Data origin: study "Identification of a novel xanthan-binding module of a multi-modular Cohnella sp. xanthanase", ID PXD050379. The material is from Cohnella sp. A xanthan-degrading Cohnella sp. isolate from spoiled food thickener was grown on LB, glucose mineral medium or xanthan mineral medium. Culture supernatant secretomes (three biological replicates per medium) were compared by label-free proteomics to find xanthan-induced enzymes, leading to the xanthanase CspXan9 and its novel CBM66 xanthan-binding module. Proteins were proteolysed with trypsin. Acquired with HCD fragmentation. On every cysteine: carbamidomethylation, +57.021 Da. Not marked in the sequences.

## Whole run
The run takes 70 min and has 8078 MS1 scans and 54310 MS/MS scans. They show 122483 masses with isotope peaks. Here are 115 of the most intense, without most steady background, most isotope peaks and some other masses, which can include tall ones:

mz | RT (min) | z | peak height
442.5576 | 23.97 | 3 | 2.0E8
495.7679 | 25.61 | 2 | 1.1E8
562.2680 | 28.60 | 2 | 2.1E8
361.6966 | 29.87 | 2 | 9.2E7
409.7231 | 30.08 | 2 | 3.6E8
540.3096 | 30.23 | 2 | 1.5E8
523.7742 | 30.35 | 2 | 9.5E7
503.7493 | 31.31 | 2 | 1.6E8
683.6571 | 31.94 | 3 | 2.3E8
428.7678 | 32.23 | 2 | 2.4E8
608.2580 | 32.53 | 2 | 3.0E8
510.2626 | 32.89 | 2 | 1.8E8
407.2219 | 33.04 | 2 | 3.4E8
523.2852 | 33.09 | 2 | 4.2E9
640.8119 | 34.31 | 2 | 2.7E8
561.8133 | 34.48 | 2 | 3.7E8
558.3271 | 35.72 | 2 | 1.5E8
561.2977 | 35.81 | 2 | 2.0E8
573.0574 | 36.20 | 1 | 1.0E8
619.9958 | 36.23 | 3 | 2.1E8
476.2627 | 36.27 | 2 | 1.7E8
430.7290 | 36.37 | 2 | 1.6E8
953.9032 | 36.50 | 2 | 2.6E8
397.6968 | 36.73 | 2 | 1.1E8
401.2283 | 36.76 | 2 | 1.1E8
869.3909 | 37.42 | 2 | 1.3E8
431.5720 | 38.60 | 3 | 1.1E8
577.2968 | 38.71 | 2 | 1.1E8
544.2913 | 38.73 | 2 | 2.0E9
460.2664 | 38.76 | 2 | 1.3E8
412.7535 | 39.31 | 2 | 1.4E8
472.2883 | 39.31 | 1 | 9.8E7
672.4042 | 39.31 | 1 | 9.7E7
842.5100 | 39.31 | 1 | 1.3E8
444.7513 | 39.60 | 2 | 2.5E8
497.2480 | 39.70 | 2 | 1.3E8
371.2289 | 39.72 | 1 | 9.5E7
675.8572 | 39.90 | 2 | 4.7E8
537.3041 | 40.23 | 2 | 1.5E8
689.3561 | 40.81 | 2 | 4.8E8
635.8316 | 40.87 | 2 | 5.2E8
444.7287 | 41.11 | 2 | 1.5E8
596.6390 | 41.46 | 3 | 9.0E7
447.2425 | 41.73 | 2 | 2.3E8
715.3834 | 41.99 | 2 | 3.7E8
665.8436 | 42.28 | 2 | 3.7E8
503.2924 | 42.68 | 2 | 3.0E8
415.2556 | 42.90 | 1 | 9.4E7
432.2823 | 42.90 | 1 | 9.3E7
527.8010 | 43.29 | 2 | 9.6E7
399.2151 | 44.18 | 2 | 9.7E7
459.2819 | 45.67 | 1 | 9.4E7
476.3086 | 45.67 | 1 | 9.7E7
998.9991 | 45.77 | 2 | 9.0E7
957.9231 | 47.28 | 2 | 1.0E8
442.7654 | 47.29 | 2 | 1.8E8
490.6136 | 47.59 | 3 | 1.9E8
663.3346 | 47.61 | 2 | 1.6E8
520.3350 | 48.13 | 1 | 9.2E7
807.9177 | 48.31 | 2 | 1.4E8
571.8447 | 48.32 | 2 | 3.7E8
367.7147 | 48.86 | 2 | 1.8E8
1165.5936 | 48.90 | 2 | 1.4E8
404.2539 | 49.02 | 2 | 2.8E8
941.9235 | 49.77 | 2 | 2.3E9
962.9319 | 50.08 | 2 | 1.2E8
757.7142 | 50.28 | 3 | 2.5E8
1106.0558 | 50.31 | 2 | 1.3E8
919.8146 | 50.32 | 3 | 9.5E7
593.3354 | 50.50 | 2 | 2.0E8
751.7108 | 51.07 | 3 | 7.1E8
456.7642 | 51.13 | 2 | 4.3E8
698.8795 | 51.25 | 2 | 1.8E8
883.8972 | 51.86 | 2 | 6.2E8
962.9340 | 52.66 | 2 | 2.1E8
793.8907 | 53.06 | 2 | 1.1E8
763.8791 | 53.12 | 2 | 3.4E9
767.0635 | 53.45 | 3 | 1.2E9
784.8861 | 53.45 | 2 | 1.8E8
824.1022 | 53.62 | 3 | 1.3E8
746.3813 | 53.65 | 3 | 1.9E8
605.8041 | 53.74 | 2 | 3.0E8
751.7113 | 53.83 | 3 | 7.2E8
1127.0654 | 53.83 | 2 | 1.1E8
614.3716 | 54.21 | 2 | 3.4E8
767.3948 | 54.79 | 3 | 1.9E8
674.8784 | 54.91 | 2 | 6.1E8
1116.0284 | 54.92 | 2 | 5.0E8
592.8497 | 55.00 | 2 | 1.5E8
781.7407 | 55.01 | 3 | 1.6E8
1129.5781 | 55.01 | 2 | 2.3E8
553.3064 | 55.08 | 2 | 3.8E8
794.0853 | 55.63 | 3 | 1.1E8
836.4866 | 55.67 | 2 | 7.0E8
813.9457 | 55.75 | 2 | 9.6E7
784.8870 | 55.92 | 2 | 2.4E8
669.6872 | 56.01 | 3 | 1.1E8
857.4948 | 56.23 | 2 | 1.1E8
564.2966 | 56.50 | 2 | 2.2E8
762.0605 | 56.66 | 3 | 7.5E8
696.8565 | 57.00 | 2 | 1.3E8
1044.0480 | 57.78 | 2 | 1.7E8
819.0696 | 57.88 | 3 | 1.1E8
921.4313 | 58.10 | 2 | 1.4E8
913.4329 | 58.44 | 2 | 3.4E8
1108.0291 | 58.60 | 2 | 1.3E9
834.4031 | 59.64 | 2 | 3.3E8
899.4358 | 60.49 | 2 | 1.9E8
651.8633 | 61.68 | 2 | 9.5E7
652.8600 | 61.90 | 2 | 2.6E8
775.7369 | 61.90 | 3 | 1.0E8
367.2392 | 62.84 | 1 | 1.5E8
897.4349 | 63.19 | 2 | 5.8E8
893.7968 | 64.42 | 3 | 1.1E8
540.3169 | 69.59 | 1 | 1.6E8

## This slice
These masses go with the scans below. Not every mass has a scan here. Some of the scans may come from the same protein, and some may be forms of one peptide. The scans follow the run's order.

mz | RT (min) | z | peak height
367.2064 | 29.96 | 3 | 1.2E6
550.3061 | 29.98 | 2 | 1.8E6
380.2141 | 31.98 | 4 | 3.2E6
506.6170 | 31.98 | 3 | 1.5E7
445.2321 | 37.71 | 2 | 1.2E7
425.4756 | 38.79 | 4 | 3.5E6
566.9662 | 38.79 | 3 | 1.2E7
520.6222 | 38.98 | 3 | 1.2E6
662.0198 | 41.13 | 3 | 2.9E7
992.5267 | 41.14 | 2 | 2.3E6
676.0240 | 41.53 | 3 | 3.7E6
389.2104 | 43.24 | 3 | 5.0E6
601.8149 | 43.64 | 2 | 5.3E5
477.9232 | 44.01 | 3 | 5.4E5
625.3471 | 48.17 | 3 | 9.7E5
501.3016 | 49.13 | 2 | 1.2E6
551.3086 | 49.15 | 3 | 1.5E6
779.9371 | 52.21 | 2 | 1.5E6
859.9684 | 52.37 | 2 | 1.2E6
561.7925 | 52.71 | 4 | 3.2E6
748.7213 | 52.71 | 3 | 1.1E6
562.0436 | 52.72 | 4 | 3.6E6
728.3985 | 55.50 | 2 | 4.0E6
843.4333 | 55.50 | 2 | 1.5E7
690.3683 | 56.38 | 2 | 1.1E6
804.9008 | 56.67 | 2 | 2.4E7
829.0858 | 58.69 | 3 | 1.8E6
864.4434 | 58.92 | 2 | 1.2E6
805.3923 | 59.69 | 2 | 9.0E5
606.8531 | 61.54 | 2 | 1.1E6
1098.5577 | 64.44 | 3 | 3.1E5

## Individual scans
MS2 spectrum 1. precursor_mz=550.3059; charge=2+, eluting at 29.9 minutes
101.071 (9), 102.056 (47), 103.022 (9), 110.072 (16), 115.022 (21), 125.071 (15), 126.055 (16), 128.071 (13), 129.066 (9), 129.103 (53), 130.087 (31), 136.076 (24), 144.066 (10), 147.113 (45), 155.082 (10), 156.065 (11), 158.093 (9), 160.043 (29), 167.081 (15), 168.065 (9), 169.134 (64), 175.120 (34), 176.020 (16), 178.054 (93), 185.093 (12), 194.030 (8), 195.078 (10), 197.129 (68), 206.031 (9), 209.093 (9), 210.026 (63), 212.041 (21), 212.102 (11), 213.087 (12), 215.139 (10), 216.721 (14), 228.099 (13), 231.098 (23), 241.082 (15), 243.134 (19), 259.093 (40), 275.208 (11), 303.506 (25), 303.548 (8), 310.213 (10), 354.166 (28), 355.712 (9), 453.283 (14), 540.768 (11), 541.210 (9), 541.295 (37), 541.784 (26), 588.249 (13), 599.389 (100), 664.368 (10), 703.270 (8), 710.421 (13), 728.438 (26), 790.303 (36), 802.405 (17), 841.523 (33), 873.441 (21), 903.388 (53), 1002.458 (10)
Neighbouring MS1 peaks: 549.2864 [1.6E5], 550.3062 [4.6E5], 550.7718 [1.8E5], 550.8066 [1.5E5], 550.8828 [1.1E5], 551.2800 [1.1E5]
Peak identities:
y1: 147.11
y2: 275.21
y5: 599.39
y6: 728.44
y7: 841.52
b2: 259.09
y1-H2O: 129.10
y1-NH3: 130.09
y6-H2O: 710.42
y6-H2O²⁺: 355.71
b2-H2O: 241.08
b3-H2O: 354.17
a1: 102.06
a2: 231.10
precursor-H2O²⁺: 541.30
precursor-NH3²⁺: 541.78
internal PNLK: 453.28
Hits: {"EEIEPNLKK": "firm"}

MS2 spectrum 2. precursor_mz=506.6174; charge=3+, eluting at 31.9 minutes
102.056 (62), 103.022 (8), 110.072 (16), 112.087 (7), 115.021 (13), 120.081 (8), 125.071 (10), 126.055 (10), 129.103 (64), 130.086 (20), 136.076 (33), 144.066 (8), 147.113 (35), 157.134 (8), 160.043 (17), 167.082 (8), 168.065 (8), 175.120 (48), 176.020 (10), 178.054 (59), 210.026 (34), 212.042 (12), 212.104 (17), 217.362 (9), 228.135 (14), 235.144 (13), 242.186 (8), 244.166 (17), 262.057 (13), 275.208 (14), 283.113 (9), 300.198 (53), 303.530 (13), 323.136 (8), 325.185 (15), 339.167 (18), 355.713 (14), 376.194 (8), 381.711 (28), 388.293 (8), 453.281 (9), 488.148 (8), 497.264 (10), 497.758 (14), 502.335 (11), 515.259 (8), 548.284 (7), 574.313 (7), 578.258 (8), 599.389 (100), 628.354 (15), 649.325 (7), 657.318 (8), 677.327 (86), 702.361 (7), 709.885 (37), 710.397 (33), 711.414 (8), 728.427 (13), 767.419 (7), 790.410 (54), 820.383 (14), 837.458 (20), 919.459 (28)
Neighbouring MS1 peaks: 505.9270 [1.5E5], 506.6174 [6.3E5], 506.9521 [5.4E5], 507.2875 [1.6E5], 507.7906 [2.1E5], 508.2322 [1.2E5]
Compared with scan 1, the neutral mass is about 418.23 Da heavier. The peaks in common include that scan's y1, y2, y5 and y6. Shifted by that mass: that scan's b2 to 677.33 (b5 here).
Peak identities:
y1: 147.11
y2: 275.21
y3: 388.29
y4: 502.34
y5: 599.39
y5²⁺: 300.20
y6: 728.43
y10²⁺: 628.35
y11²⁺: 709.89
b4: 548.28
b5: 677.33
b5²⁺: 339.17
b6: 790.41
b7: 919.46
y1-H2O: 129.10
y1-NH3: 130.09
y6-H2O²⁺: 355.71
a2: 235.14
internal PN: 212.10
internal NL: 228.14
internal LK: 242.19
internal PNL: 325.19
internal PNLK: 453.28
internal YREE: 578.26
imm(E): 102.06
imm(R-NH3): 112.09
imm(Y): 136.08
Hits: {"VYREEIEPNLKK": "firm"}

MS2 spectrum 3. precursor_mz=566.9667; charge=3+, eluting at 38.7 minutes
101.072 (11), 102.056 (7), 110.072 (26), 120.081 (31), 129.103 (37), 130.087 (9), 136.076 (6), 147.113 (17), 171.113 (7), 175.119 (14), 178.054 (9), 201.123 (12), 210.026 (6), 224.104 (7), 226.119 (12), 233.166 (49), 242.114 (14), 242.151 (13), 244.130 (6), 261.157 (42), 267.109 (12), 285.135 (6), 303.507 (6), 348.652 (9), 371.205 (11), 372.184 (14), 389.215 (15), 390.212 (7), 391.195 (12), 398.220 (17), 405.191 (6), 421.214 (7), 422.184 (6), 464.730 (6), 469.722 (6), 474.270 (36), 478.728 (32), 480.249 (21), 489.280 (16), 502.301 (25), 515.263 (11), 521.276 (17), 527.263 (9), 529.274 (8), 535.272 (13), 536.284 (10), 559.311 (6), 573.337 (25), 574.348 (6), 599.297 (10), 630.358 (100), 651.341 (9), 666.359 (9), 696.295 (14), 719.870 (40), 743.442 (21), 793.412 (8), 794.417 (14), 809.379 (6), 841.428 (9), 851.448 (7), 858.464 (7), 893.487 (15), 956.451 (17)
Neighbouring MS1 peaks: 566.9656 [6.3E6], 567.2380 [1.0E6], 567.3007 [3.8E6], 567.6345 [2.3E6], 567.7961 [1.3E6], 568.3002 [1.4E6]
Peak identities:
y1: 147.11
y3: 389.22
y4: 502.30
y5: 573.34
y6: 630.36
y7: 743.44
y8: 858.46
y12²⁺: 651.34
y13³⁺: 480.25
y14²⁺: 793.41
y14³⁺: 529.27
b2: 261.16
b3: 398.22
b4: 527.26
b7: 841.43
b7²⁺: 421.21
b8: 956.45
b8²⁺: 478.73
b9²⁺: 535.27
b11²⁺: 599.30
b13²⁺: 719.87
y1-H2O: 129.10
y1-NH3: 130.09
y2-NH3: 244.13
y3-H2O: 371.21
y3-NH3: 372.18
b8-H2O²⁺: 469.72
a2: 233.17
internal LG: 171.11
internal LQ: 242.15
internal HE: 267.11
internal FH: 285.14
imm(Q): 101.07
imm(E): 102.06
imm(H): 110.07
imm(F): 120.08
Hits: {"LFHEKDADLGALQNK": "firm"}

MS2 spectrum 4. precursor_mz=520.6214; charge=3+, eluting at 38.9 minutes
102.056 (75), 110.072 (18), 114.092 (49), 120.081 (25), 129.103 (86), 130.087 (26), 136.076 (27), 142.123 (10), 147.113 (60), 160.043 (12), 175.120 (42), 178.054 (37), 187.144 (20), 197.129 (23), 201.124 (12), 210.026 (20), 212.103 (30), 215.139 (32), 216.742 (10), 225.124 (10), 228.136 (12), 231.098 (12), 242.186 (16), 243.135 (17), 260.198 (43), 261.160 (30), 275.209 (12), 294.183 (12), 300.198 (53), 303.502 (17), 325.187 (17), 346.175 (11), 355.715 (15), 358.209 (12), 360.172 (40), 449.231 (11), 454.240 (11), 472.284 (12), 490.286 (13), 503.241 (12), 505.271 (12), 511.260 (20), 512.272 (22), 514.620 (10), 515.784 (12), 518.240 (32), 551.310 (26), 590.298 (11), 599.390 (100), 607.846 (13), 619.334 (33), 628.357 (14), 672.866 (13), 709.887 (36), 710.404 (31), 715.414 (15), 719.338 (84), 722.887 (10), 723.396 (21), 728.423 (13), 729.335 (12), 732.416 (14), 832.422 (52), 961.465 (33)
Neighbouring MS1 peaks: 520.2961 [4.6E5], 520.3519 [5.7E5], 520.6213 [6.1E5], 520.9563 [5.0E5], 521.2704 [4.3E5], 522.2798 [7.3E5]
Compared with scan 2, the neutral mass is about 42.01 Da heavier. Shared peaks include that scan's y1, y2, y5, y5²⁺, y10²⁺ and y11²⁺. Moved by the same mass, divided by the ion's charge: scan 2's b4 to 590.30, b5 to 719.34, b5²⁺ to 360.17, b6 to 832.42, b7 to 961.47.
Peak identities:
y1: 147.11
y2: 275.21
y5: 599.39
y5²⁺: 300.20
y10²⁺: 628.36
y11²⁺: 709.89
b4: 590.30
b5: 719.34
b5²⁺: 360.17
b6: 832.42
b7: 961.47
y1-H2O: 129.10
y1-NH3: 130.09
y6-H2O²⁺: 355.72
a1: 114.09
precursor-H2O³⁺: 514.62
internal PNL: 325.19
imm(E): 102.06
imm(Y): 136.08
Hits: {"[Acetyl]-VYREEIEPNLKK": "fair"}

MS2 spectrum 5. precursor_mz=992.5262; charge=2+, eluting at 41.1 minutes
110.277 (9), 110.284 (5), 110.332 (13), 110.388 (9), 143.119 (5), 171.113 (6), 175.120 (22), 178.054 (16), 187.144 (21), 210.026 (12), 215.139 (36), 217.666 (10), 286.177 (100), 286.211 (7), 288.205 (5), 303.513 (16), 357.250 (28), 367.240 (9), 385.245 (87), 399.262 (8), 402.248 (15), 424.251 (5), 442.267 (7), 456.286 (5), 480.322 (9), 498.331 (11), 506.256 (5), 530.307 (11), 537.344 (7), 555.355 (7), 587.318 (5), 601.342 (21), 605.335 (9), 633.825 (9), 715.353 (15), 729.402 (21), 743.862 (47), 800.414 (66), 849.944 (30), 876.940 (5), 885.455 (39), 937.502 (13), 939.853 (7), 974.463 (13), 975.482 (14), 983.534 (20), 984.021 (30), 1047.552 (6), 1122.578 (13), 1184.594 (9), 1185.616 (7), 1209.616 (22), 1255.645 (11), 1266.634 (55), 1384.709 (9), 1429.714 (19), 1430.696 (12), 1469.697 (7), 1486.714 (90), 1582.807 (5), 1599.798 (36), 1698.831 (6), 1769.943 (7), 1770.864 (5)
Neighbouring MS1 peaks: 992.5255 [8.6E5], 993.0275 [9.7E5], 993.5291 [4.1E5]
Peak identities:
y1: 175.12
y2: 288.21
y3: 402.25
y4: 530.31
y5: 601.34
y6: 729.40
y8: 937.50
y10: 1122.58
y11: 1209.62
y12: 1266.63
y12²⁺: 633.83
y13: 1429.71
y13²⁺: 715.35
y14: 1486.71
y14²⁺: 743.86
y15: 1599.80
y15²⁺: 800.41
y16²⁺: 849.94
y17²⁺: 885.46
b2: 215.14
b3: 286.18
b4: 385.25
b5: 498.33
b6: 555.36
b11: 1047.55
b12: 1184.59
b13: 1255.65
b16: 1582.81
y14-NH3: 1469.70
y17-NH3²⁺: 876.94
b4-H2O: 367.24
b5-H2O: 480.32
b6-H2O: 537.34
a2: 187.14
a4: 357.25
precursor-H2O²⁺: 983.53
precursor-NH3²⁺: 984.02
internal AV-CO: 143.12
internal AV: 171.11
Hits: {"TIAVIGYGSQGHAQAQNLR": "firm"}

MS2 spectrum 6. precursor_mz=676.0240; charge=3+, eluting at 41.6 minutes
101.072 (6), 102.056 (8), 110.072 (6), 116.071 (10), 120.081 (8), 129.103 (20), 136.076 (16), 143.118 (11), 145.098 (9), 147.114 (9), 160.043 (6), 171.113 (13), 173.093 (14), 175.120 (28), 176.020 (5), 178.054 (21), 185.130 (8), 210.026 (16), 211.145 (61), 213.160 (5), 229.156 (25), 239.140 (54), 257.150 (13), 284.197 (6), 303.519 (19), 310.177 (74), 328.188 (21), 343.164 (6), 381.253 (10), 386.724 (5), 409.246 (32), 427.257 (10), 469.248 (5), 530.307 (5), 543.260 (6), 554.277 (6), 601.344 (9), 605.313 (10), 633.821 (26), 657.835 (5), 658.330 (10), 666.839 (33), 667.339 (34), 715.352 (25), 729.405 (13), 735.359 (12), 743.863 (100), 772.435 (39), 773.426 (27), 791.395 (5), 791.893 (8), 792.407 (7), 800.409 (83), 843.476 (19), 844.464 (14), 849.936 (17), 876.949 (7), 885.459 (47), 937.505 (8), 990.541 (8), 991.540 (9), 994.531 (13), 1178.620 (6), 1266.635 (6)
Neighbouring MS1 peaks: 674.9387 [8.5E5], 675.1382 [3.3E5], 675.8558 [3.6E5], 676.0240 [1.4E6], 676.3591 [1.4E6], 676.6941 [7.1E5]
Compared with scan 5, this peptide measures about 42.01 Da heavier. Shared peaks include that scan's y8, y12, y12²⁺, y13²⁺, y14²⁺, y15²⁺, y16²⁺ and y17²⁺. Moved by the same mass: that scan's b2 to 257.15, b3 to 328.19, b4 to 427.26.
Peak identities:
y1: 175.12
y4: 530.31
y5: 601.34
y6: 729.41
y8: 937.51
y8²⁺: 469.25
y9: 994.53
y11²⁺: 605.31
y12: 1266.64
y12²⁺: 633.82
y13²⁺: 715.35
y14²⁺: 743.86
y15²⁺: 800.41
y16²⁺: 849.94
y17²⁺: 885.46
b2: 257.15
b3: 328.19
b4: 427.26
y15-H2O²⁺: 791.40
y15-NH3²⁺: 791.89
y17-NH3²⁺: 876.95
b2-H2O: 239.14
b3-H2O: 310.18
b4-H2O: 409.25
a1: 116.07
a2: 229.16
internal AV-CO: 143.12
internal AV: 171.11
internal IA: 185.13
internal VI: 213.16
internal IAV: 284.20
imm(Q): 101.07
imm(H): 110.07
imm(Y): 136.08
Hits: {"[Acetyl]-TIAVIGYGSQGHAQAQNLR": "tentative"}

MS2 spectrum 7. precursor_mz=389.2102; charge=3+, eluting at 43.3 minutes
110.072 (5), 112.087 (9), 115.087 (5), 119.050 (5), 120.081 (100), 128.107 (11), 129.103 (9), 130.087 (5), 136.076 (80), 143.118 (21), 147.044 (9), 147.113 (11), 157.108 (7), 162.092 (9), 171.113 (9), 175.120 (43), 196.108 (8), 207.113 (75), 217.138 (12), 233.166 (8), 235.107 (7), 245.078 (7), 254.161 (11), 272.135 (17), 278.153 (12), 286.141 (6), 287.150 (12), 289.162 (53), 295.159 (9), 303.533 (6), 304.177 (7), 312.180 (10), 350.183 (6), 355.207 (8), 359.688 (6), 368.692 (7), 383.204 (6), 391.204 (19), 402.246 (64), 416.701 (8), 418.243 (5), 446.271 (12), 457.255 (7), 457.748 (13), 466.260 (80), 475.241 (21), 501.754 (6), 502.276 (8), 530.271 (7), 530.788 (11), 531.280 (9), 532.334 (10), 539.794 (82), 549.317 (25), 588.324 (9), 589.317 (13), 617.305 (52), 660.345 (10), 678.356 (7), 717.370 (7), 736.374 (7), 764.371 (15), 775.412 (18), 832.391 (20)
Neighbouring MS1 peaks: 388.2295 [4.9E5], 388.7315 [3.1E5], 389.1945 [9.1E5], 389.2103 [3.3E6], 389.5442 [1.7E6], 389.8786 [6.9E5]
Peak identities:
y1: 175.12
y2: 289.16
y3: 402.25
y4: 549.32
y5: 678.36
y6: 775.41
y7²⁺: 466.26
y8²⁺: 539.79
b2: 235.11
b3: 391.20
b3²⁺: 196.11
b5: 617.31
b6: 764.37
y1-H2O: 157.11
y2-NH3: 272.14
y5-H2O: 660.35
y7-H2O²⁺: 457.26
y7-NH3²⁺: 457.75
y8-H2O²⁺: 530.79
y8-NH3²⁺: 531.28
a2: 207.11
a6: 736.37
precursor-H2O³⁺: 383.20
internal RP: 254.16
internal FR: 304.18
internal FRPE: 530.27
imm(R-NH3): 112.09
imm(F): 120.08
Hits: {"SFRPEFLNR": "firm"}

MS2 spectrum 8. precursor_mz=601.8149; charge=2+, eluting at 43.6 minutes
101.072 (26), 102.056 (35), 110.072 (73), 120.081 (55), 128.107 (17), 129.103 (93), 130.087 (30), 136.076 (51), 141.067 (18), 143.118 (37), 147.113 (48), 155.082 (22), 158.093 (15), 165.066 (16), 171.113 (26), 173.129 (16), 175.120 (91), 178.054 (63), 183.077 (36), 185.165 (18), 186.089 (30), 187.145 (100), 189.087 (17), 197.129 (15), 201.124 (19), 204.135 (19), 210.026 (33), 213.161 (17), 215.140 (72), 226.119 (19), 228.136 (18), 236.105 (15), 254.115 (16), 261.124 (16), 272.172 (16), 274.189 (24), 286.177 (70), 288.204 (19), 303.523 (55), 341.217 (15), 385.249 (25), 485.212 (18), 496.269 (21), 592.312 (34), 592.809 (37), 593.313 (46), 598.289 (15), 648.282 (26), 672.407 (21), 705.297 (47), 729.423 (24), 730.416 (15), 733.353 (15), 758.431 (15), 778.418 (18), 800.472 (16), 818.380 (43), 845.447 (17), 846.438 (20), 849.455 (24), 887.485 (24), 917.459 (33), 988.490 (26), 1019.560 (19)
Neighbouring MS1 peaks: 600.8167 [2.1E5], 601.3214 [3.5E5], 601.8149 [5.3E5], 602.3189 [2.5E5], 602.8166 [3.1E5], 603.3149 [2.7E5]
Relative to scan 5, this peptide measures about 781.42 Da lighter. Shared peaks include that scan's b2, b3 and b4. Moved by the same mass: scan 5's y12 to 485.21 (y5 here), y13 to 648.28 (y6 here), y14 to 705.30 (y7 here), y15 to 818.38 (y8 here).
Peak identities:
y5: 485.21
y6: 648.28
y7: 705.30
y8: 818.38
y9: 917.46
y10: 988.49
b2: 215.14
b3: 286.18
b4: 385.25
b2-H2O: 197.13
a2: 187.15
precursor-H2O²⁺: 592.81
internal AVIG: 341.22
imm(Q): 101.07
imm(H): 110.07
imm(Y): 136.08
precursor-H2O²⁺ isotope: 593.31
Hits: {"TIAVIGYGSQGH": "firm"}

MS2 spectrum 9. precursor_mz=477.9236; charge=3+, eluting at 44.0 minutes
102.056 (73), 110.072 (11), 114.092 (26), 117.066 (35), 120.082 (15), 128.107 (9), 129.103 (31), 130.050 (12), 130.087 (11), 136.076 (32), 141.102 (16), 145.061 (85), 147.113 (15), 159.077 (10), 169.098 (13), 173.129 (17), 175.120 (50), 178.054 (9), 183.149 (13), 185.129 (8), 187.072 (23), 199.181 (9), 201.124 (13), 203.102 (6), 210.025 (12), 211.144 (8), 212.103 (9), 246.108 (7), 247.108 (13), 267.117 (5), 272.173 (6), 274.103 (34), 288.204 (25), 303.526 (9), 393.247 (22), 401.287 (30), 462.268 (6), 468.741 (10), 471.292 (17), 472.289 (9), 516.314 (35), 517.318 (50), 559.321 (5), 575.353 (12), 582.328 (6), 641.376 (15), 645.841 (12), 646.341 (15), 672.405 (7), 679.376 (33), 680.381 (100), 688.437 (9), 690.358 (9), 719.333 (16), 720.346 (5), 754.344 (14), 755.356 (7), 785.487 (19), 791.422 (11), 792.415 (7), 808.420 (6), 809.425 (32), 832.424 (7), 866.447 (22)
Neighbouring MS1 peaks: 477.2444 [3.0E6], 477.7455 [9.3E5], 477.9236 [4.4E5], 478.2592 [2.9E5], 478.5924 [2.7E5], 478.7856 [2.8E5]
Peak identities:
y1: 147.11
y4: 471.29
y10²⁺: 645.84
b5: 719.33
b6: 832.42
y1-H2O: 129.10
y1-NH3: 130.09
y5-H2O: 582.33
a1: 114.09
imm(E): 102.06
imm(Y): 136.08
y10²⁺ isotope: 646.34
Hits: {"[Acetyl]-VYREEIEPNLK": "speculative"}

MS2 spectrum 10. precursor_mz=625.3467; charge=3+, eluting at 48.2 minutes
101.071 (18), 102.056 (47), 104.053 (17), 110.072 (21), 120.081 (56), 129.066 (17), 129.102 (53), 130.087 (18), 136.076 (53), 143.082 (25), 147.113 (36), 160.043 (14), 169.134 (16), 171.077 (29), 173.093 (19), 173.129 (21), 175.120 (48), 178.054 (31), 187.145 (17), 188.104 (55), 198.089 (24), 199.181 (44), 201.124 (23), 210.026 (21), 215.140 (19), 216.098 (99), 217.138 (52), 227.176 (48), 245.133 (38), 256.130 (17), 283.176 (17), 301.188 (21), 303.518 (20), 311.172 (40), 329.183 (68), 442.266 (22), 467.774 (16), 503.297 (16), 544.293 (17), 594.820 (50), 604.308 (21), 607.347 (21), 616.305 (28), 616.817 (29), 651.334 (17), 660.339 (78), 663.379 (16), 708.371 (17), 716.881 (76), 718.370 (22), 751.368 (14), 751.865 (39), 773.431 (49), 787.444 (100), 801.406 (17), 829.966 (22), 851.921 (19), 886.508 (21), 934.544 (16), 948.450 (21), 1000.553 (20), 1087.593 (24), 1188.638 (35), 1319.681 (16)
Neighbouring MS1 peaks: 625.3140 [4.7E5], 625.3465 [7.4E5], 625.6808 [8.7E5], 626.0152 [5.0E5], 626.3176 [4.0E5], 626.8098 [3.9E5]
Peak identities:
y1: 175.12
y8: 886.51
y9: 1000.55
y10²⁺: 544.29
y11: 1188.64
y11²⁺: 594.82
y12: 1319.68
y12²⁺: 660.34
y13²⁺: 716.88
y14²⁺: 773.43
y15²⁺: 829.97
b2: 216.10
b3: 329.18
b4: 442.27
b7: 787.44
b10: 1087.59
y12-H2O²⁺: 651.33
y13-NH3²⁺: 708.37
b2-H2O: 198.09
b3-H2O: 311.17
a2: 188.10
a3: 301.19
internal GA: 129.07
internal TL-CO: 187.15
internal LI-CO: 199.18
internal TL: 215.14
internal IM-CO: 217.14
internal LI: 227.18
internal IM: 245.13
imm(Q): 101.07
imm(M): 104.05
Hits: {"NTLIIMTSNVGADQIKR": "firm"}

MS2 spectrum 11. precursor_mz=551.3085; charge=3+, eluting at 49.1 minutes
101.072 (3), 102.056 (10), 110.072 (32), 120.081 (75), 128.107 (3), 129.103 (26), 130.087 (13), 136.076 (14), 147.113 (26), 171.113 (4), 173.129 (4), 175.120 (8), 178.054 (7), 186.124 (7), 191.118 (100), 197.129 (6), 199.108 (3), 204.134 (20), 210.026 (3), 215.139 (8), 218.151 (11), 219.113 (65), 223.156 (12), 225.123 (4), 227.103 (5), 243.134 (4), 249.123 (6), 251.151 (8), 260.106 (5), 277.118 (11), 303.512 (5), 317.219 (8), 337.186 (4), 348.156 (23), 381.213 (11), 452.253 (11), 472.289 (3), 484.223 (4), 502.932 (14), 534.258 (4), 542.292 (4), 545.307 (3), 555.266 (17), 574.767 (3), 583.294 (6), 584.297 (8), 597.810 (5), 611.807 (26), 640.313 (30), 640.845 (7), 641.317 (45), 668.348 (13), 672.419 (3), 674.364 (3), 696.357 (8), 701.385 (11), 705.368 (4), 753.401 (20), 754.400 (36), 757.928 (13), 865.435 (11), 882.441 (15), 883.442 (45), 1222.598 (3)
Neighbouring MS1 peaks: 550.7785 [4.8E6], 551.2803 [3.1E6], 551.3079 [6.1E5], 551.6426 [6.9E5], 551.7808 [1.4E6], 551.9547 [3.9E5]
Peak identities:
y1: 147.11
y2: 204.13
y3: 317.22
y12²⁺: 701.39
y13²⁺: 757.93
b2: 251.15
b9²⁺: 555.27
b10: 1222.60
b10²⁺: 611.81
b11²⁺: 668.35
b13²⁺: 753.40
y1-H2O: 129.10
y1-NH3: 130.09
y2-H2O: 186.12
a2: 223.16
precursor-H2O³⁺: 545.31
imm(E): 102.06
imm(H): 110.07
Hits: {"HIEDRLSEELLLGK": "firm"}
Likely also present: AFEIGMAYAK, charge 2, m/z 550.78; its peaks: y2 218.15, b2 219.11, b3 348.16, y3 381.21, y4 452.25, y5 583.29, y6 640.31, y8 882.44

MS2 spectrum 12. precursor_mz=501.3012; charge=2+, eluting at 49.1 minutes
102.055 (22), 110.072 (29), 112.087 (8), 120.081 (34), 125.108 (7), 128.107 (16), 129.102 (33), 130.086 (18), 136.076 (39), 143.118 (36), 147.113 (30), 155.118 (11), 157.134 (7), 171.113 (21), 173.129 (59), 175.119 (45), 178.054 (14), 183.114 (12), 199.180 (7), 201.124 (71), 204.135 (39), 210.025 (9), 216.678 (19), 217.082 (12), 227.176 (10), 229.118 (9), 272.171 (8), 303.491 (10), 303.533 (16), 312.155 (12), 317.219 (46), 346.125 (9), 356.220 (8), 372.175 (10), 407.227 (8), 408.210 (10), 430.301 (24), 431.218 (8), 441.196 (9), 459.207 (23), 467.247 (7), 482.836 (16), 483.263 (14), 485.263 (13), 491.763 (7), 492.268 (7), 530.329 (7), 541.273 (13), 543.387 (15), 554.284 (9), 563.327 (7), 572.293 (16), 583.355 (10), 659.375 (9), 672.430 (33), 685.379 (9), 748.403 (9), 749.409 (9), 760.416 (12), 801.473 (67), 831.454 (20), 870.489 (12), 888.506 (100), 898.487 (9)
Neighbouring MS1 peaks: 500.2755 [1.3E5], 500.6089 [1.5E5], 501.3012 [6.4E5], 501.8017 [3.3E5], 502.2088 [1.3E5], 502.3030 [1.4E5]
Relative to scan 11, the neutral mass is about 650.32 Da lighter. Recurring here: scan 11's y1, y2 and y3. Moved by the same mass: scan 11's b10 to 572.29 (b5 here).
Peak identities:
y1: 147.11
y2: 204.14
y3: 317.22
y4: 430.30
y5: 543.39
y6: 672.43
y7: 801.47
y8: 888.51
b2: 201.12
b4: 459.21
b5: 572.29
b6: 685.38
y1-H2O: 129.10
y1-NH3: 130.09
y8-H2O: 870.49
b2-H2O: 183.11
b3-H2O: 312.16
b4-H2O: 441.20
b5-H2O: 554.28
a2: 173.13
internal LG-CO: 143.12
internal LG: 171.11
internal LL-CO: 199.18
internal SE: 217.08
internal LL: 227.18
internal SEE: 346.13
internal ELL: 356.22
internal EEL: 372.18
internal EELL: 485.26
imm(E): 102.06
Hits: {"LSEELLLGK": "firm"}

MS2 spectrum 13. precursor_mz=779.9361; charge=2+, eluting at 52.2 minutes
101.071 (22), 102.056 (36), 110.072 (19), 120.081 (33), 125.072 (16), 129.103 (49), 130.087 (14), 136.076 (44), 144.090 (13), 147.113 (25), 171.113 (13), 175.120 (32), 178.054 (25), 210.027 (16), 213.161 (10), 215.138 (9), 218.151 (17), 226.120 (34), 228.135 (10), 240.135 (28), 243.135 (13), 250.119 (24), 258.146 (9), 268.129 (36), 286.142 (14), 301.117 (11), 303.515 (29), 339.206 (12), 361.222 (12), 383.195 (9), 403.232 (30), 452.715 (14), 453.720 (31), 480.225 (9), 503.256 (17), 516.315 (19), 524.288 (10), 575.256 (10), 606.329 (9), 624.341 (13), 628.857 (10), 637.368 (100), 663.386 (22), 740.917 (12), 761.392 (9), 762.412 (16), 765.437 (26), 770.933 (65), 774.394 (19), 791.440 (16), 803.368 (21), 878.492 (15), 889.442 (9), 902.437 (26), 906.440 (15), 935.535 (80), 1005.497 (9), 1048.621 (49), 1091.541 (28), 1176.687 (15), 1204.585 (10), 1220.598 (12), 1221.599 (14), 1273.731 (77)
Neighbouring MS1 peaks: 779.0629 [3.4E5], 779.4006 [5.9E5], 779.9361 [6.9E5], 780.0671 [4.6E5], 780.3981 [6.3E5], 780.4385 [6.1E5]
Peak identities: no ion series assigned
Hits: not identified

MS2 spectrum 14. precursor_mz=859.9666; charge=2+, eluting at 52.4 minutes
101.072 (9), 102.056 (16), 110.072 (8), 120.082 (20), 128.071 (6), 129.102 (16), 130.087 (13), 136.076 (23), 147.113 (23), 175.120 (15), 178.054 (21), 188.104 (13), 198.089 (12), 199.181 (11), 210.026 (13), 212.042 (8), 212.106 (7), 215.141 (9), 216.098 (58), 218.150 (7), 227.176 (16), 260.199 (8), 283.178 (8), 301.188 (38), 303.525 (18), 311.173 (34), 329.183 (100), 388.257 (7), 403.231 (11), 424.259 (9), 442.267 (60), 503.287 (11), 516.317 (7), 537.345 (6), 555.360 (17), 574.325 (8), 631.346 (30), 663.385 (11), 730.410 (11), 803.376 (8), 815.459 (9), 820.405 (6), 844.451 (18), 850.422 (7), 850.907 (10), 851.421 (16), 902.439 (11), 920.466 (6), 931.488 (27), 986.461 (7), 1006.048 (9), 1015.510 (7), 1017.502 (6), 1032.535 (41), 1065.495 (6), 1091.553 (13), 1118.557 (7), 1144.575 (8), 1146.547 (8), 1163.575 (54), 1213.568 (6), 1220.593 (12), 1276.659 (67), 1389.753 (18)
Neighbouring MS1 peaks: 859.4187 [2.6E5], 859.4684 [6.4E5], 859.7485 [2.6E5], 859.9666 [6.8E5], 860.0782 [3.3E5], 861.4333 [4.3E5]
Peak identities:
y1: 147.11
y2: 260.20
y3: 388.26
y4: 503.29
y5: 574.33
y6: 631.35
y7: 730.41
y8: 844.45
y9: 931.49
y10: 1032.54
y11: 1163.58
y12: 1276.66
y13: 1389.75
b2: 216.10
b3: 329.18
b4: 442.27
y1-H2O: 129.10
y1-NH3: 130.09
y10-NH3: 1015.51
y11-NH3: 1146.55
b2-H2O: 198.09
b3-H2O: 311.17
b4-H2O: 424.26
b5-H2O: 537.35
a2: 188.10
a3: 301.19
internal LI-CO: 199.18
internal TL: 215.14
internal LI: 227.18
imm(Q): 101.07
Hits: {"NTLIIMTSNVGADQIK picked at isotope +1": "firm"}

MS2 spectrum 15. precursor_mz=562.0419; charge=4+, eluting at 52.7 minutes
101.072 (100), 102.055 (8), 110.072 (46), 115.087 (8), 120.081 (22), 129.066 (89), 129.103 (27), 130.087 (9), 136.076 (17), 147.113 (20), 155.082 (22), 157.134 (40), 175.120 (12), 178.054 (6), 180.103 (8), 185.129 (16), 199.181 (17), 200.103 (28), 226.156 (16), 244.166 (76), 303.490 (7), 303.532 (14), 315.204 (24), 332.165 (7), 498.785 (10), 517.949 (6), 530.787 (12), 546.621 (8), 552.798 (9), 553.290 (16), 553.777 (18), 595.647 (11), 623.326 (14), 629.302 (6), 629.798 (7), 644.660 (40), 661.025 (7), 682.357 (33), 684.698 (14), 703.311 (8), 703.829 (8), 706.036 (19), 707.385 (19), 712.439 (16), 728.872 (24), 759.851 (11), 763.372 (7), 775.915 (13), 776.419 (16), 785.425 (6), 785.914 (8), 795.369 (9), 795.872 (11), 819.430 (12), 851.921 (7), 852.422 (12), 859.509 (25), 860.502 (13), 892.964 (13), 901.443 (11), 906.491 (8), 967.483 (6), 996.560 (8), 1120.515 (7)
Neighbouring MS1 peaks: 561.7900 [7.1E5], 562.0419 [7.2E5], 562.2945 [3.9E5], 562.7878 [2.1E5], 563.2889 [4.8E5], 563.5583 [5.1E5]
Peak identities:
y1: 147.11
y2: 244.17
y3: 315.20
y7: 712.44
y8: 859.51
y9: 996.56
y9²⁺: 498.79
y13²⁺: 707.39
y14²⁺: 775.92
y15²⁺: 819.43
y15³⁺: 546.62
y16²⁺: 892.96
y16³⁺: 595.65
y17³⁺: 644.66
y18³⁺: 682.36
y19³⁺: 706.04
b2: 129.07
b3: 200.10
b15²⁺: 795.37
y1-H2O: 129.10
y1-NH3: 130.09
y2-H2O: 226.16
a2: 101.07
internal AL-CO: 157.13
internal AL: 185.13
internal ALM[Oxidation]: 332.17
imm(H): 110.07
imm(F): 120.08
y14²⁺ isotope: 776.42
b15²⁺ isotope: 795.87
Hits: {"GAALM[Oxidation]FSHGFNVHFGQIVAPK picked at isotope +1": "firm"}

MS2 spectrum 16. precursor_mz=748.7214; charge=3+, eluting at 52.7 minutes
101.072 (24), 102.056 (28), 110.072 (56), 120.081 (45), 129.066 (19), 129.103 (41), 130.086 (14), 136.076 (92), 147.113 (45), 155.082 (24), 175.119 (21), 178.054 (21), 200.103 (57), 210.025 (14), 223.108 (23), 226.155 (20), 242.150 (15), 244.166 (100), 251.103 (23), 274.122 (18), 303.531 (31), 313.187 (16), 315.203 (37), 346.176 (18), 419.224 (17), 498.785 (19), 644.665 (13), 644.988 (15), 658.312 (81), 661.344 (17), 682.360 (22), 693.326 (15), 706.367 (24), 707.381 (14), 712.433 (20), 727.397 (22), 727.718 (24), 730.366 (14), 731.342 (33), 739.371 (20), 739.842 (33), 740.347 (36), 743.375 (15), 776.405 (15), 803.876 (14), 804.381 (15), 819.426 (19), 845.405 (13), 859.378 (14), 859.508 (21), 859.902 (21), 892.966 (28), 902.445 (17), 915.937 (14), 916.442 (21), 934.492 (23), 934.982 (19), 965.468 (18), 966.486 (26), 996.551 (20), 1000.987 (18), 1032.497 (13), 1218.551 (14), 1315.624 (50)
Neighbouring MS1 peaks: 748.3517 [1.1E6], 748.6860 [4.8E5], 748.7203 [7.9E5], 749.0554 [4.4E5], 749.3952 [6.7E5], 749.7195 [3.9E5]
Peak identities:
y1: 147.11
y2: 244.17
y3: 315.20
y7: 712.43
y8: 859.51
y9: 996.55
y9²⁺: 498.79
y13²⁺: 707.38
y15²⁺: 819.43
y16²⁺: 892.97
y17²⁺: 966.49
b2: 129.07
b3: 200.10
b4: 313.19
b13²⁺: 693.33
b17²⁺: 915.94
b18²⁺: 965.47
b19²⁺: 1000.99
y1-H2O: 129.10
y1-NH3: 130.09
y2-H2O: 226.16
a2: 101.07
imm(H): 110.07
imm(F): 120.08
b17²⁺ isotope: 916.44
Hits: {"GAALM[Oxidation]FSHGFNVHFGQIVAPK": "firm"}

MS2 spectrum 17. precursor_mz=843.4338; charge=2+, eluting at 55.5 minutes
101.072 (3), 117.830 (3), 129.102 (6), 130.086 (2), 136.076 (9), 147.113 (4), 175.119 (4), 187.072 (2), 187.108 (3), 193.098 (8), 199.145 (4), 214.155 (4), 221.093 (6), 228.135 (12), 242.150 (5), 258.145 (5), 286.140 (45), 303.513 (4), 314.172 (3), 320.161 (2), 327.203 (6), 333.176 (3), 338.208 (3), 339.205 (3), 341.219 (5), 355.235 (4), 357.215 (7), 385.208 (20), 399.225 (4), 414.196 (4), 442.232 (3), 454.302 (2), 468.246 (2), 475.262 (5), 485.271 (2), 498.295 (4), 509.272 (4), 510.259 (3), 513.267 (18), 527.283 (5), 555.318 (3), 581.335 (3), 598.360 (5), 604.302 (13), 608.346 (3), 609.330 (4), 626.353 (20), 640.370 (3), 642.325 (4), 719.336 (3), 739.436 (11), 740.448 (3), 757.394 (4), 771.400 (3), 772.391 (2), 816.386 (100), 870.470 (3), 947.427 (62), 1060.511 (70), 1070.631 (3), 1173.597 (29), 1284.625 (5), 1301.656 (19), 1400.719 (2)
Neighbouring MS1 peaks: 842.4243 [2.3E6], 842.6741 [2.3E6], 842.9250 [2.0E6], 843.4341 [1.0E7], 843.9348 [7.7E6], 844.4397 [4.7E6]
Peak identities:
y1: 175.12
y4: 475.26
y5: 604.30
y6: 719.34
y7: 816.39
y8: 947.43
y9: 1060.51
y10: 1173.60
y11: 1301.66
y12: 1400.72
b2: 187.07
b3: 286.14
b4: 385.21
b5: 513.27
b6: 626.35
b7: 739.44
b8: 870.47
y11-NH3: 1284.63
y11-H2O²⁺: 642.33
b6-H2O: 608.35
b6-NH3: 609.33
a3: 258.15
a4: 357.22
a5: 485.27
a6: 598.36
internal VV: 199.15
internal QI-CO: 214.16
internal VQ: 228.14
internal QI: 242.15
internal DVV: 314.17
internal VVQ: 327.20
internal VQI: 341.22
internal QIL: 355.24
internal DVVQ: 442.23
internal VQIL: 454.30
imm(Q): 101.07
Hits: {"ADVVQILMPDETQAR": "firm"}

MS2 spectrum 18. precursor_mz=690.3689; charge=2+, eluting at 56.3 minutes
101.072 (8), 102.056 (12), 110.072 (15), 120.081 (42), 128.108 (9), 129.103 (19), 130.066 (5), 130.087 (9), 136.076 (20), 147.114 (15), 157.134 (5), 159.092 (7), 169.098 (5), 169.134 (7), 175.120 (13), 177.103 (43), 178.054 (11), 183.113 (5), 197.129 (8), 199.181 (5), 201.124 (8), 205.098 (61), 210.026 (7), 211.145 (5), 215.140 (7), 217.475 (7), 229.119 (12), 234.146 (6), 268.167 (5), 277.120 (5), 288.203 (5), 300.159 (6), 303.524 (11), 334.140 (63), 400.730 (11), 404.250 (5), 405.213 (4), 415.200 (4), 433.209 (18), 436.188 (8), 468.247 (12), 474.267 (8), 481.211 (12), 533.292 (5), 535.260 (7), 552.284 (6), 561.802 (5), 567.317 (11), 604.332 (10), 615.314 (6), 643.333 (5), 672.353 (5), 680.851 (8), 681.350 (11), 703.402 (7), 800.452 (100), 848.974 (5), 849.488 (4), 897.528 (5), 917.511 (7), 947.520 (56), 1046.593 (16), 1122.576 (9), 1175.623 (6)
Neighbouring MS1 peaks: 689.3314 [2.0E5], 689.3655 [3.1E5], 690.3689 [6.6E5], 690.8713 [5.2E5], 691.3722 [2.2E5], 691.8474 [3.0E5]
Peak identities:
y1: 147.11
y2: 234.15
y4: 404.25
y5: 533.29
y6: 604.33
y7: 703.40
y8: 800.45
y8²⁺: 400.73
y9: 947.52
y9²⁺: 474.27
y10: 1046.59
y11: 1175.62
b2: 205.10
b3: 334.14
b4: 433.21
y1-H2O: 129.10
y1-NH3: 130.09
b4-H2O: 415.20
a2: 177.10
a4: 405.21
precursor-H2O²⁺: 681.35
internal PV-CO: 169.13
internal PV: 197.13
internal EV-CO: 201.12
internal EV: 229.12
internal PVA: 268.17
internal FE: 277.12
internal PVAEA: 468.25
internal PVAEAV: 567.32
imm(E): 102.06
imm(F): 120.08
Hits: {"GFEVFPVAEAVSK": "firm"}

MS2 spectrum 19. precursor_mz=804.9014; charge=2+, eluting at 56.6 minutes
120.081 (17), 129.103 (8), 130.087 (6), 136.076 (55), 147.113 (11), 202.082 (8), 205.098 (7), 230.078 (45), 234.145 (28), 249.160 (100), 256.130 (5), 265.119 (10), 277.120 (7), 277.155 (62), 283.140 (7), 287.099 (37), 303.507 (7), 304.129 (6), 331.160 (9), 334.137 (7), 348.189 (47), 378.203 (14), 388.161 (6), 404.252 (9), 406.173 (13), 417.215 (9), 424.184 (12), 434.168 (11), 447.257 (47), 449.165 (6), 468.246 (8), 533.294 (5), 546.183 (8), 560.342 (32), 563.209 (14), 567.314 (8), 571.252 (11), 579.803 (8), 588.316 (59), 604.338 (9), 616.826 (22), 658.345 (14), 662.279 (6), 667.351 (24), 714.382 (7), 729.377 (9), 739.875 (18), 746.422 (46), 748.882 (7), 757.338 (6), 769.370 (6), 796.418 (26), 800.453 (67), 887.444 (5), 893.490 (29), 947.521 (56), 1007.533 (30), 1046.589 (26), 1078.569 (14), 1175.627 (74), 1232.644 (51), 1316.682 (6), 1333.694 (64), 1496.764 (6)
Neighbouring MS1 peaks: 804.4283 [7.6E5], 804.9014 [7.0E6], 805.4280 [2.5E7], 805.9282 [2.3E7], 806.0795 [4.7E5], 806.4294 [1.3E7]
Against scan 18, the neutral mass is about 229.06 Da heavier. Recurring here: that scan's y1, y2, y4, y5, y8, y9, y10 and y11. Moved by the same mass: scan 18's b2 to 434.17 (b4 here), b3 to 563.21 (b5 here), b4 to 662.28 (b6 here).
Peak identities:
y1: 147.11
y2: 234.15
y4: 404.25
y5: 533.29
y8: 800.45
y9: 947.52
y10: 1046.59
y11: 1175.63
y11²⁺: 588.32
b2: 230.08
b3: 287.10
b4: 434.17
b5: 563.21
b6: 662.28
y1-H2O: 129.10
y1-NH3: 130.09
y11-NH3²⁺: 579.80
b5-NH3: 546.18
a2: 202.08
a4: 406.17
internal GFE: 334.14
internal DGFE: 449.17
internal PVAEA: 468.25
internal PVAEAV: 567.31
imm(F): 120.08
Hits: {"NDGFEVFPVAEAVSK": "firm"}

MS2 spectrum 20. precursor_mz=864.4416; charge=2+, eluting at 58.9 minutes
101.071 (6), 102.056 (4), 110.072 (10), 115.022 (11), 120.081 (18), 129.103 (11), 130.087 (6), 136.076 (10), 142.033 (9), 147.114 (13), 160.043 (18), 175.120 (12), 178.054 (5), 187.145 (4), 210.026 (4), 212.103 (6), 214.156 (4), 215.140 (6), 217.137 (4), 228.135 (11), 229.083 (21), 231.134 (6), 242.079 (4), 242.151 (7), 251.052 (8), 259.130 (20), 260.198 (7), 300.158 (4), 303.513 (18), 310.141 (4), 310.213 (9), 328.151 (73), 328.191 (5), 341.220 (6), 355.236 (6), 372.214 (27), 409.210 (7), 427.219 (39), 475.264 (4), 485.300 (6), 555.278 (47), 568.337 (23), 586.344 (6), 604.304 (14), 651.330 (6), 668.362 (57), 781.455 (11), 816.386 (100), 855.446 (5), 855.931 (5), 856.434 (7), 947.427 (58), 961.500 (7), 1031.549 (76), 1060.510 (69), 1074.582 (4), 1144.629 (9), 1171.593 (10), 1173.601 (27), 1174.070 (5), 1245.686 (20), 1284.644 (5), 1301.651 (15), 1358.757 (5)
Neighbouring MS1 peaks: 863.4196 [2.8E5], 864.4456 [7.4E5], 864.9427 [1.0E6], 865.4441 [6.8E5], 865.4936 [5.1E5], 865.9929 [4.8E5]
Compared with scan 17, the neutral mass is about 42.02 Da heavier. Shared peaks include scan 17's y1, y4, y5, y7, y8, y9, y10 and y11. Moved by the same mass: that scan's b2 to 229.08, b3 to 328.15, b4 to 427.22, b5 to 555.28, b6 to 668.36.
Peak identities:
y1: 175.12
y4: 475.26
y5: 604.30
y7: 816.39
y8: 947.43
y9: 1060.51
y10: 1173.60
y11: 1301.65
y11²⁺: 651.33
b2: 229.08
b3: 328.15
b4: 427.22
b5: 555.28
b6: 668.36
b3-H2O: 310.14
b4-H2O: 409.21
a3: 300.16
precursor-NH3²⁺: 855.93
internal QI-CO: 214.16
internal VQ: 228.14
internal QI: 242.15
internal VQI: 341.22
internal QIL: 355.24
imm(Q): 101.07
imm(E): 102.06
precursor-NH3²⁺ isotope: 856.43
Hits: {"[Acetyl]-ADVVQILMPDETQAR": "good"}

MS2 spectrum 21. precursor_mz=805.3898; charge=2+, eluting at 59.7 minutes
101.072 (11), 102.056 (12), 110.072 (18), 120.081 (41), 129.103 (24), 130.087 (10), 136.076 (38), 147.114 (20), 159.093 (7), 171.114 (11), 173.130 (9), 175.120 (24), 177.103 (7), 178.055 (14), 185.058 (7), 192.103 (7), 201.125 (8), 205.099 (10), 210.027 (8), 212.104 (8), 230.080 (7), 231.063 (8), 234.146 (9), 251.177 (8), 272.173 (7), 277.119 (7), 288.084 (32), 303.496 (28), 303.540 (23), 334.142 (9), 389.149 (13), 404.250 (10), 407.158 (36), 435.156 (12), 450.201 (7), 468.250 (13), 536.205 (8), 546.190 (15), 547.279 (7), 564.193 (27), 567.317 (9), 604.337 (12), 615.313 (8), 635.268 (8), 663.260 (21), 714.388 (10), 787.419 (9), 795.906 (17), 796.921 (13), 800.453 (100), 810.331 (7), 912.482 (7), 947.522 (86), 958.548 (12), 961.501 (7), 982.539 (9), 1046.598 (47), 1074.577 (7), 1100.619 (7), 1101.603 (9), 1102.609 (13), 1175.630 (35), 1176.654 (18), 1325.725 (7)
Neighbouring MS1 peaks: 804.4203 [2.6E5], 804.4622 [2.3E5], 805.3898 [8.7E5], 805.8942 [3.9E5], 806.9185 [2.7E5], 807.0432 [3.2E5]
Relative to scan 19, the neutral mass is about 0.98 Da heavier. Recurring here: that scan's y1, y2, y4, y8, y9, y10 and y11. Shifted by that mass: scan 19's b3 to 288.08, b4 to 435.16, b5 to 564.19, b6 to 663.26.
Peak identities:
y1: 147.11
y2: 234.15
y4: 404.25
y6: 604.34
y8: 800.45
y9: 947.52
y10: 1046.60
y11: 1175.63
b2: 231.06
b3: 288.08
b4: 435.16
b5: 564.19
b6: 663.26
b7: 810.33
y1-H2O: 129.10
y1-NH3: 130.09
b5-H2O: 546.19
a4: 407.16
a6: 635.27
internal VA: 171.11
internal GF-CO: 177.10
internal GF: 205.10
internal FE: 277.12
internal GFE: 334.14
internal PVAEA: 468.25
internal PVAEAV: 567.32
imm(E): 102.06
imm(F): 120.08
Hits: {"N[Deamidated]DGFEVFPVAEAVSK": "firm"}

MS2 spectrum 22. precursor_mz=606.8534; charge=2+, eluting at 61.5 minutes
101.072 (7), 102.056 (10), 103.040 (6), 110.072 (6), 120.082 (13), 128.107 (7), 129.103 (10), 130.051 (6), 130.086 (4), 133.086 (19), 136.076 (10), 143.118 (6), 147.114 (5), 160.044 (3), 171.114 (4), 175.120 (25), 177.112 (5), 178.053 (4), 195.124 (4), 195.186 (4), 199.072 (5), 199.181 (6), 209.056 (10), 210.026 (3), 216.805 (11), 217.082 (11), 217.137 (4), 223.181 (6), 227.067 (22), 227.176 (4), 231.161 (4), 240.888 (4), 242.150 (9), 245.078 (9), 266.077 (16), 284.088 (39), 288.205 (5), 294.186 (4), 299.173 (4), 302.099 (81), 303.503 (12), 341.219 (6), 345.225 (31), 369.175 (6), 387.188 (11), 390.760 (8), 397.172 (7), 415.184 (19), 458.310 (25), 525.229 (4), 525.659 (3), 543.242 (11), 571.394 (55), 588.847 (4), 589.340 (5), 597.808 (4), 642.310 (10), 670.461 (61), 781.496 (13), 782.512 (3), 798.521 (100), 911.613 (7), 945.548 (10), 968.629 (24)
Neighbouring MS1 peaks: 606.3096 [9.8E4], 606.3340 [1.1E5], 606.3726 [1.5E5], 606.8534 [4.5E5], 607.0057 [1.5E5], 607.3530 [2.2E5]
Peak identities:
y1: 175.12
y2: 288.21
y3: 345.23
y4: 458.31
y5: 571.39
y6: 670.46
y7: 798.52
y8: 911.61
y9: 968.63
b2: 245.08
b3: 302.10
b4: 415.18
b5: 543.24
b6: 642.31
y7-NH3: 781.50
b2-H2O: 227.07
b3-H2O: 284.09
b4-H2O: 397.17
b5-H2O: 525.23
a1: 130.05
a2: 217.08
a4: 387.19
internal GL-CO: 143.12
internal GL: 171.11
internal II-CO: 199.18
internal II: 227.18
internal LQ: 242.15
internal GLQ: 299.17
internal LQV: 341.22
imm(Q): 101.07
Hits: {"[Acetyl]-DSGLQVIIGLR": "fair"}

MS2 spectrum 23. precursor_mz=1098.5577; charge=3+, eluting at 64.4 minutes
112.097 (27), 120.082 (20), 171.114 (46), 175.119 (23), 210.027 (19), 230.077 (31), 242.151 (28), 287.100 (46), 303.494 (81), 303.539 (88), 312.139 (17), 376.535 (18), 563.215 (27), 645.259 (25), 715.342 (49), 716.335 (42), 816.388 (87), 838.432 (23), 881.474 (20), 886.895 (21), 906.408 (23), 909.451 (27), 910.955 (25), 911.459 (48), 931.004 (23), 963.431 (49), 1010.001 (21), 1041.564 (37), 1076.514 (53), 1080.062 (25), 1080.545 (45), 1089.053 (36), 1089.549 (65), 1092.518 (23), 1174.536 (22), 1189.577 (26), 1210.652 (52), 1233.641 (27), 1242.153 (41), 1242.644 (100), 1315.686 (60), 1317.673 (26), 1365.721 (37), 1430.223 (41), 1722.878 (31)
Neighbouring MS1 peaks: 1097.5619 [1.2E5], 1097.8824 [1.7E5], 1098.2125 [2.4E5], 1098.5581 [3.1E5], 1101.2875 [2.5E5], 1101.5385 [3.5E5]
Peak identities:
y1: 175.12
y7: 816.39
y8: 963.43
y10: 1189.58
y11: 1317.67
y23²⁺: 1242.15
y24²⁺: 1315.69
b2: 230.08
b3: 287.10
b5: 563.22
b8: 906.41
b10: 1076.51
y23-NH3²⁺: 1233.64
b6-NH3: 645.26
imm(F): 120.08
Hits: {"NDGFEVFPVAEAVSKADVVQILM[Oxidation]PDETQAR picked at isotope +2": "good"}

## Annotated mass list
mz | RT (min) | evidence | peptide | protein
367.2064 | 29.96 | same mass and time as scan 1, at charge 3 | EEIEPNLKK | ilvC
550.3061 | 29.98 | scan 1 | EEIEPNLKK | ilvC
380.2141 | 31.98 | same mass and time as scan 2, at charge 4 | VYREEIEPNLKK | ilvC
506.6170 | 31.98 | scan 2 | VYREEIEPNLKK | ilvC
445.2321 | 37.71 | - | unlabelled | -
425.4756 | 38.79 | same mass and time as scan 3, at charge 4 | LFHEKDADLGALQNK | ilvC
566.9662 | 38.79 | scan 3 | LFHEKDADLGALQNK | ilvC
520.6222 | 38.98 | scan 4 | [Acetyl]-VYREEIEPNLKK (uncertain) | ilvC, if the peptide is right
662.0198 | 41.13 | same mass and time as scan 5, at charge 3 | TIAVIGYGSQGHAQAQNLR | ilvC
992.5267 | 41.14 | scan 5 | TIAVIGYGSQGHAQAQNLR | ilvC
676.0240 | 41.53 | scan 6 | [Acetyl]-TIAVIGYGSQGHAQAQNLR (uncertain) | ilvC, if the peptide is right
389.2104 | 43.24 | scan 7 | SFRPEFLNR | clpC
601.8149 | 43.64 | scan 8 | TIAVIGYGSQGH | ilvC
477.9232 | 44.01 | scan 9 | [Acetyl]-VYREEIEPNLK (only a guess) | ilvC, if the peptide is right
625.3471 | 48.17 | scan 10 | NTLIIMTSNVGADQIKR | clpC
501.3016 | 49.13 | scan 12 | LSEELLLGK | clpC
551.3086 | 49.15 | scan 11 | HIEDRLSEELLLGK | clpC
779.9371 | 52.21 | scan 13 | unlabelled | -
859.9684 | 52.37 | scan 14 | NTLIIMTSNVGADQIK picked at isotope +1 | clpC
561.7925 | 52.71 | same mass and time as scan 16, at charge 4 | GAALM[Oxidation]FSHGFNVHFGQIVAPK | ilvC
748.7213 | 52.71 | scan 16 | GAALM[Oxidation]FSHGFNVHFGQIVAPK | ilvC
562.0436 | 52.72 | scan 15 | GAALM[Oxidation]FSHGFNVHFGQIVAPK picked at isotope +1 | ilvC
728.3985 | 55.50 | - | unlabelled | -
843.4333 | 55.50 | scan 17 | ADVVQILMPDETQAR | ilvC
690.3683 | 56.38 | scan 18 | GFEVFPVAEAVSK | ilvC
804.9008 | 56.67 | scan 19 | NDGFEVFPVAEAVSK | ilvC
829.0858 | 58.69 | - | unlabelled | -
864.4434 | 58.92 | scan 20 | [Acetyl]-ADVVQILMPDETQAR | ilvC
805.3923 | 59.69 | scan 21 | N[Deamidated]DGFEVFPVAEAVSK | ilvC
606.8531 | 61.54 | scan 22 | [Acetyl]-DSGLQVIIGLR (uncertain) | ilvC, if the peptide is right
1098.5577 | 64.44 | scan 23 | NDGFEVFPVAEAVSKADVVQILM[Oxidation]PDETQAR picked at isotope +2 | ilvC

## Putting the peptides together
- Scans 1, 2, 3, 5, 8, 15, 16, 17, 18, 19, 20, 21 and 23: 10 peptides of Ketol-acid reductoisomerase (NADP(+)) (ilvC, A0ABT6TK08, Cohnella hashimotonis). These scans cover residues 5-38 and 59-121 of its 330 residues. Scans 4, 6, 9 and 22 may belong here too.
- Scans 7, 10, 11, 12 and 14: 5 peptides of ATP-dependent protease ATP-binding subunit ClpC (clpC, A0ABT6T926, Cohnella hashimotonis). These scans cover residues 651-667, 697-705 and 773-786 of its 822 residues.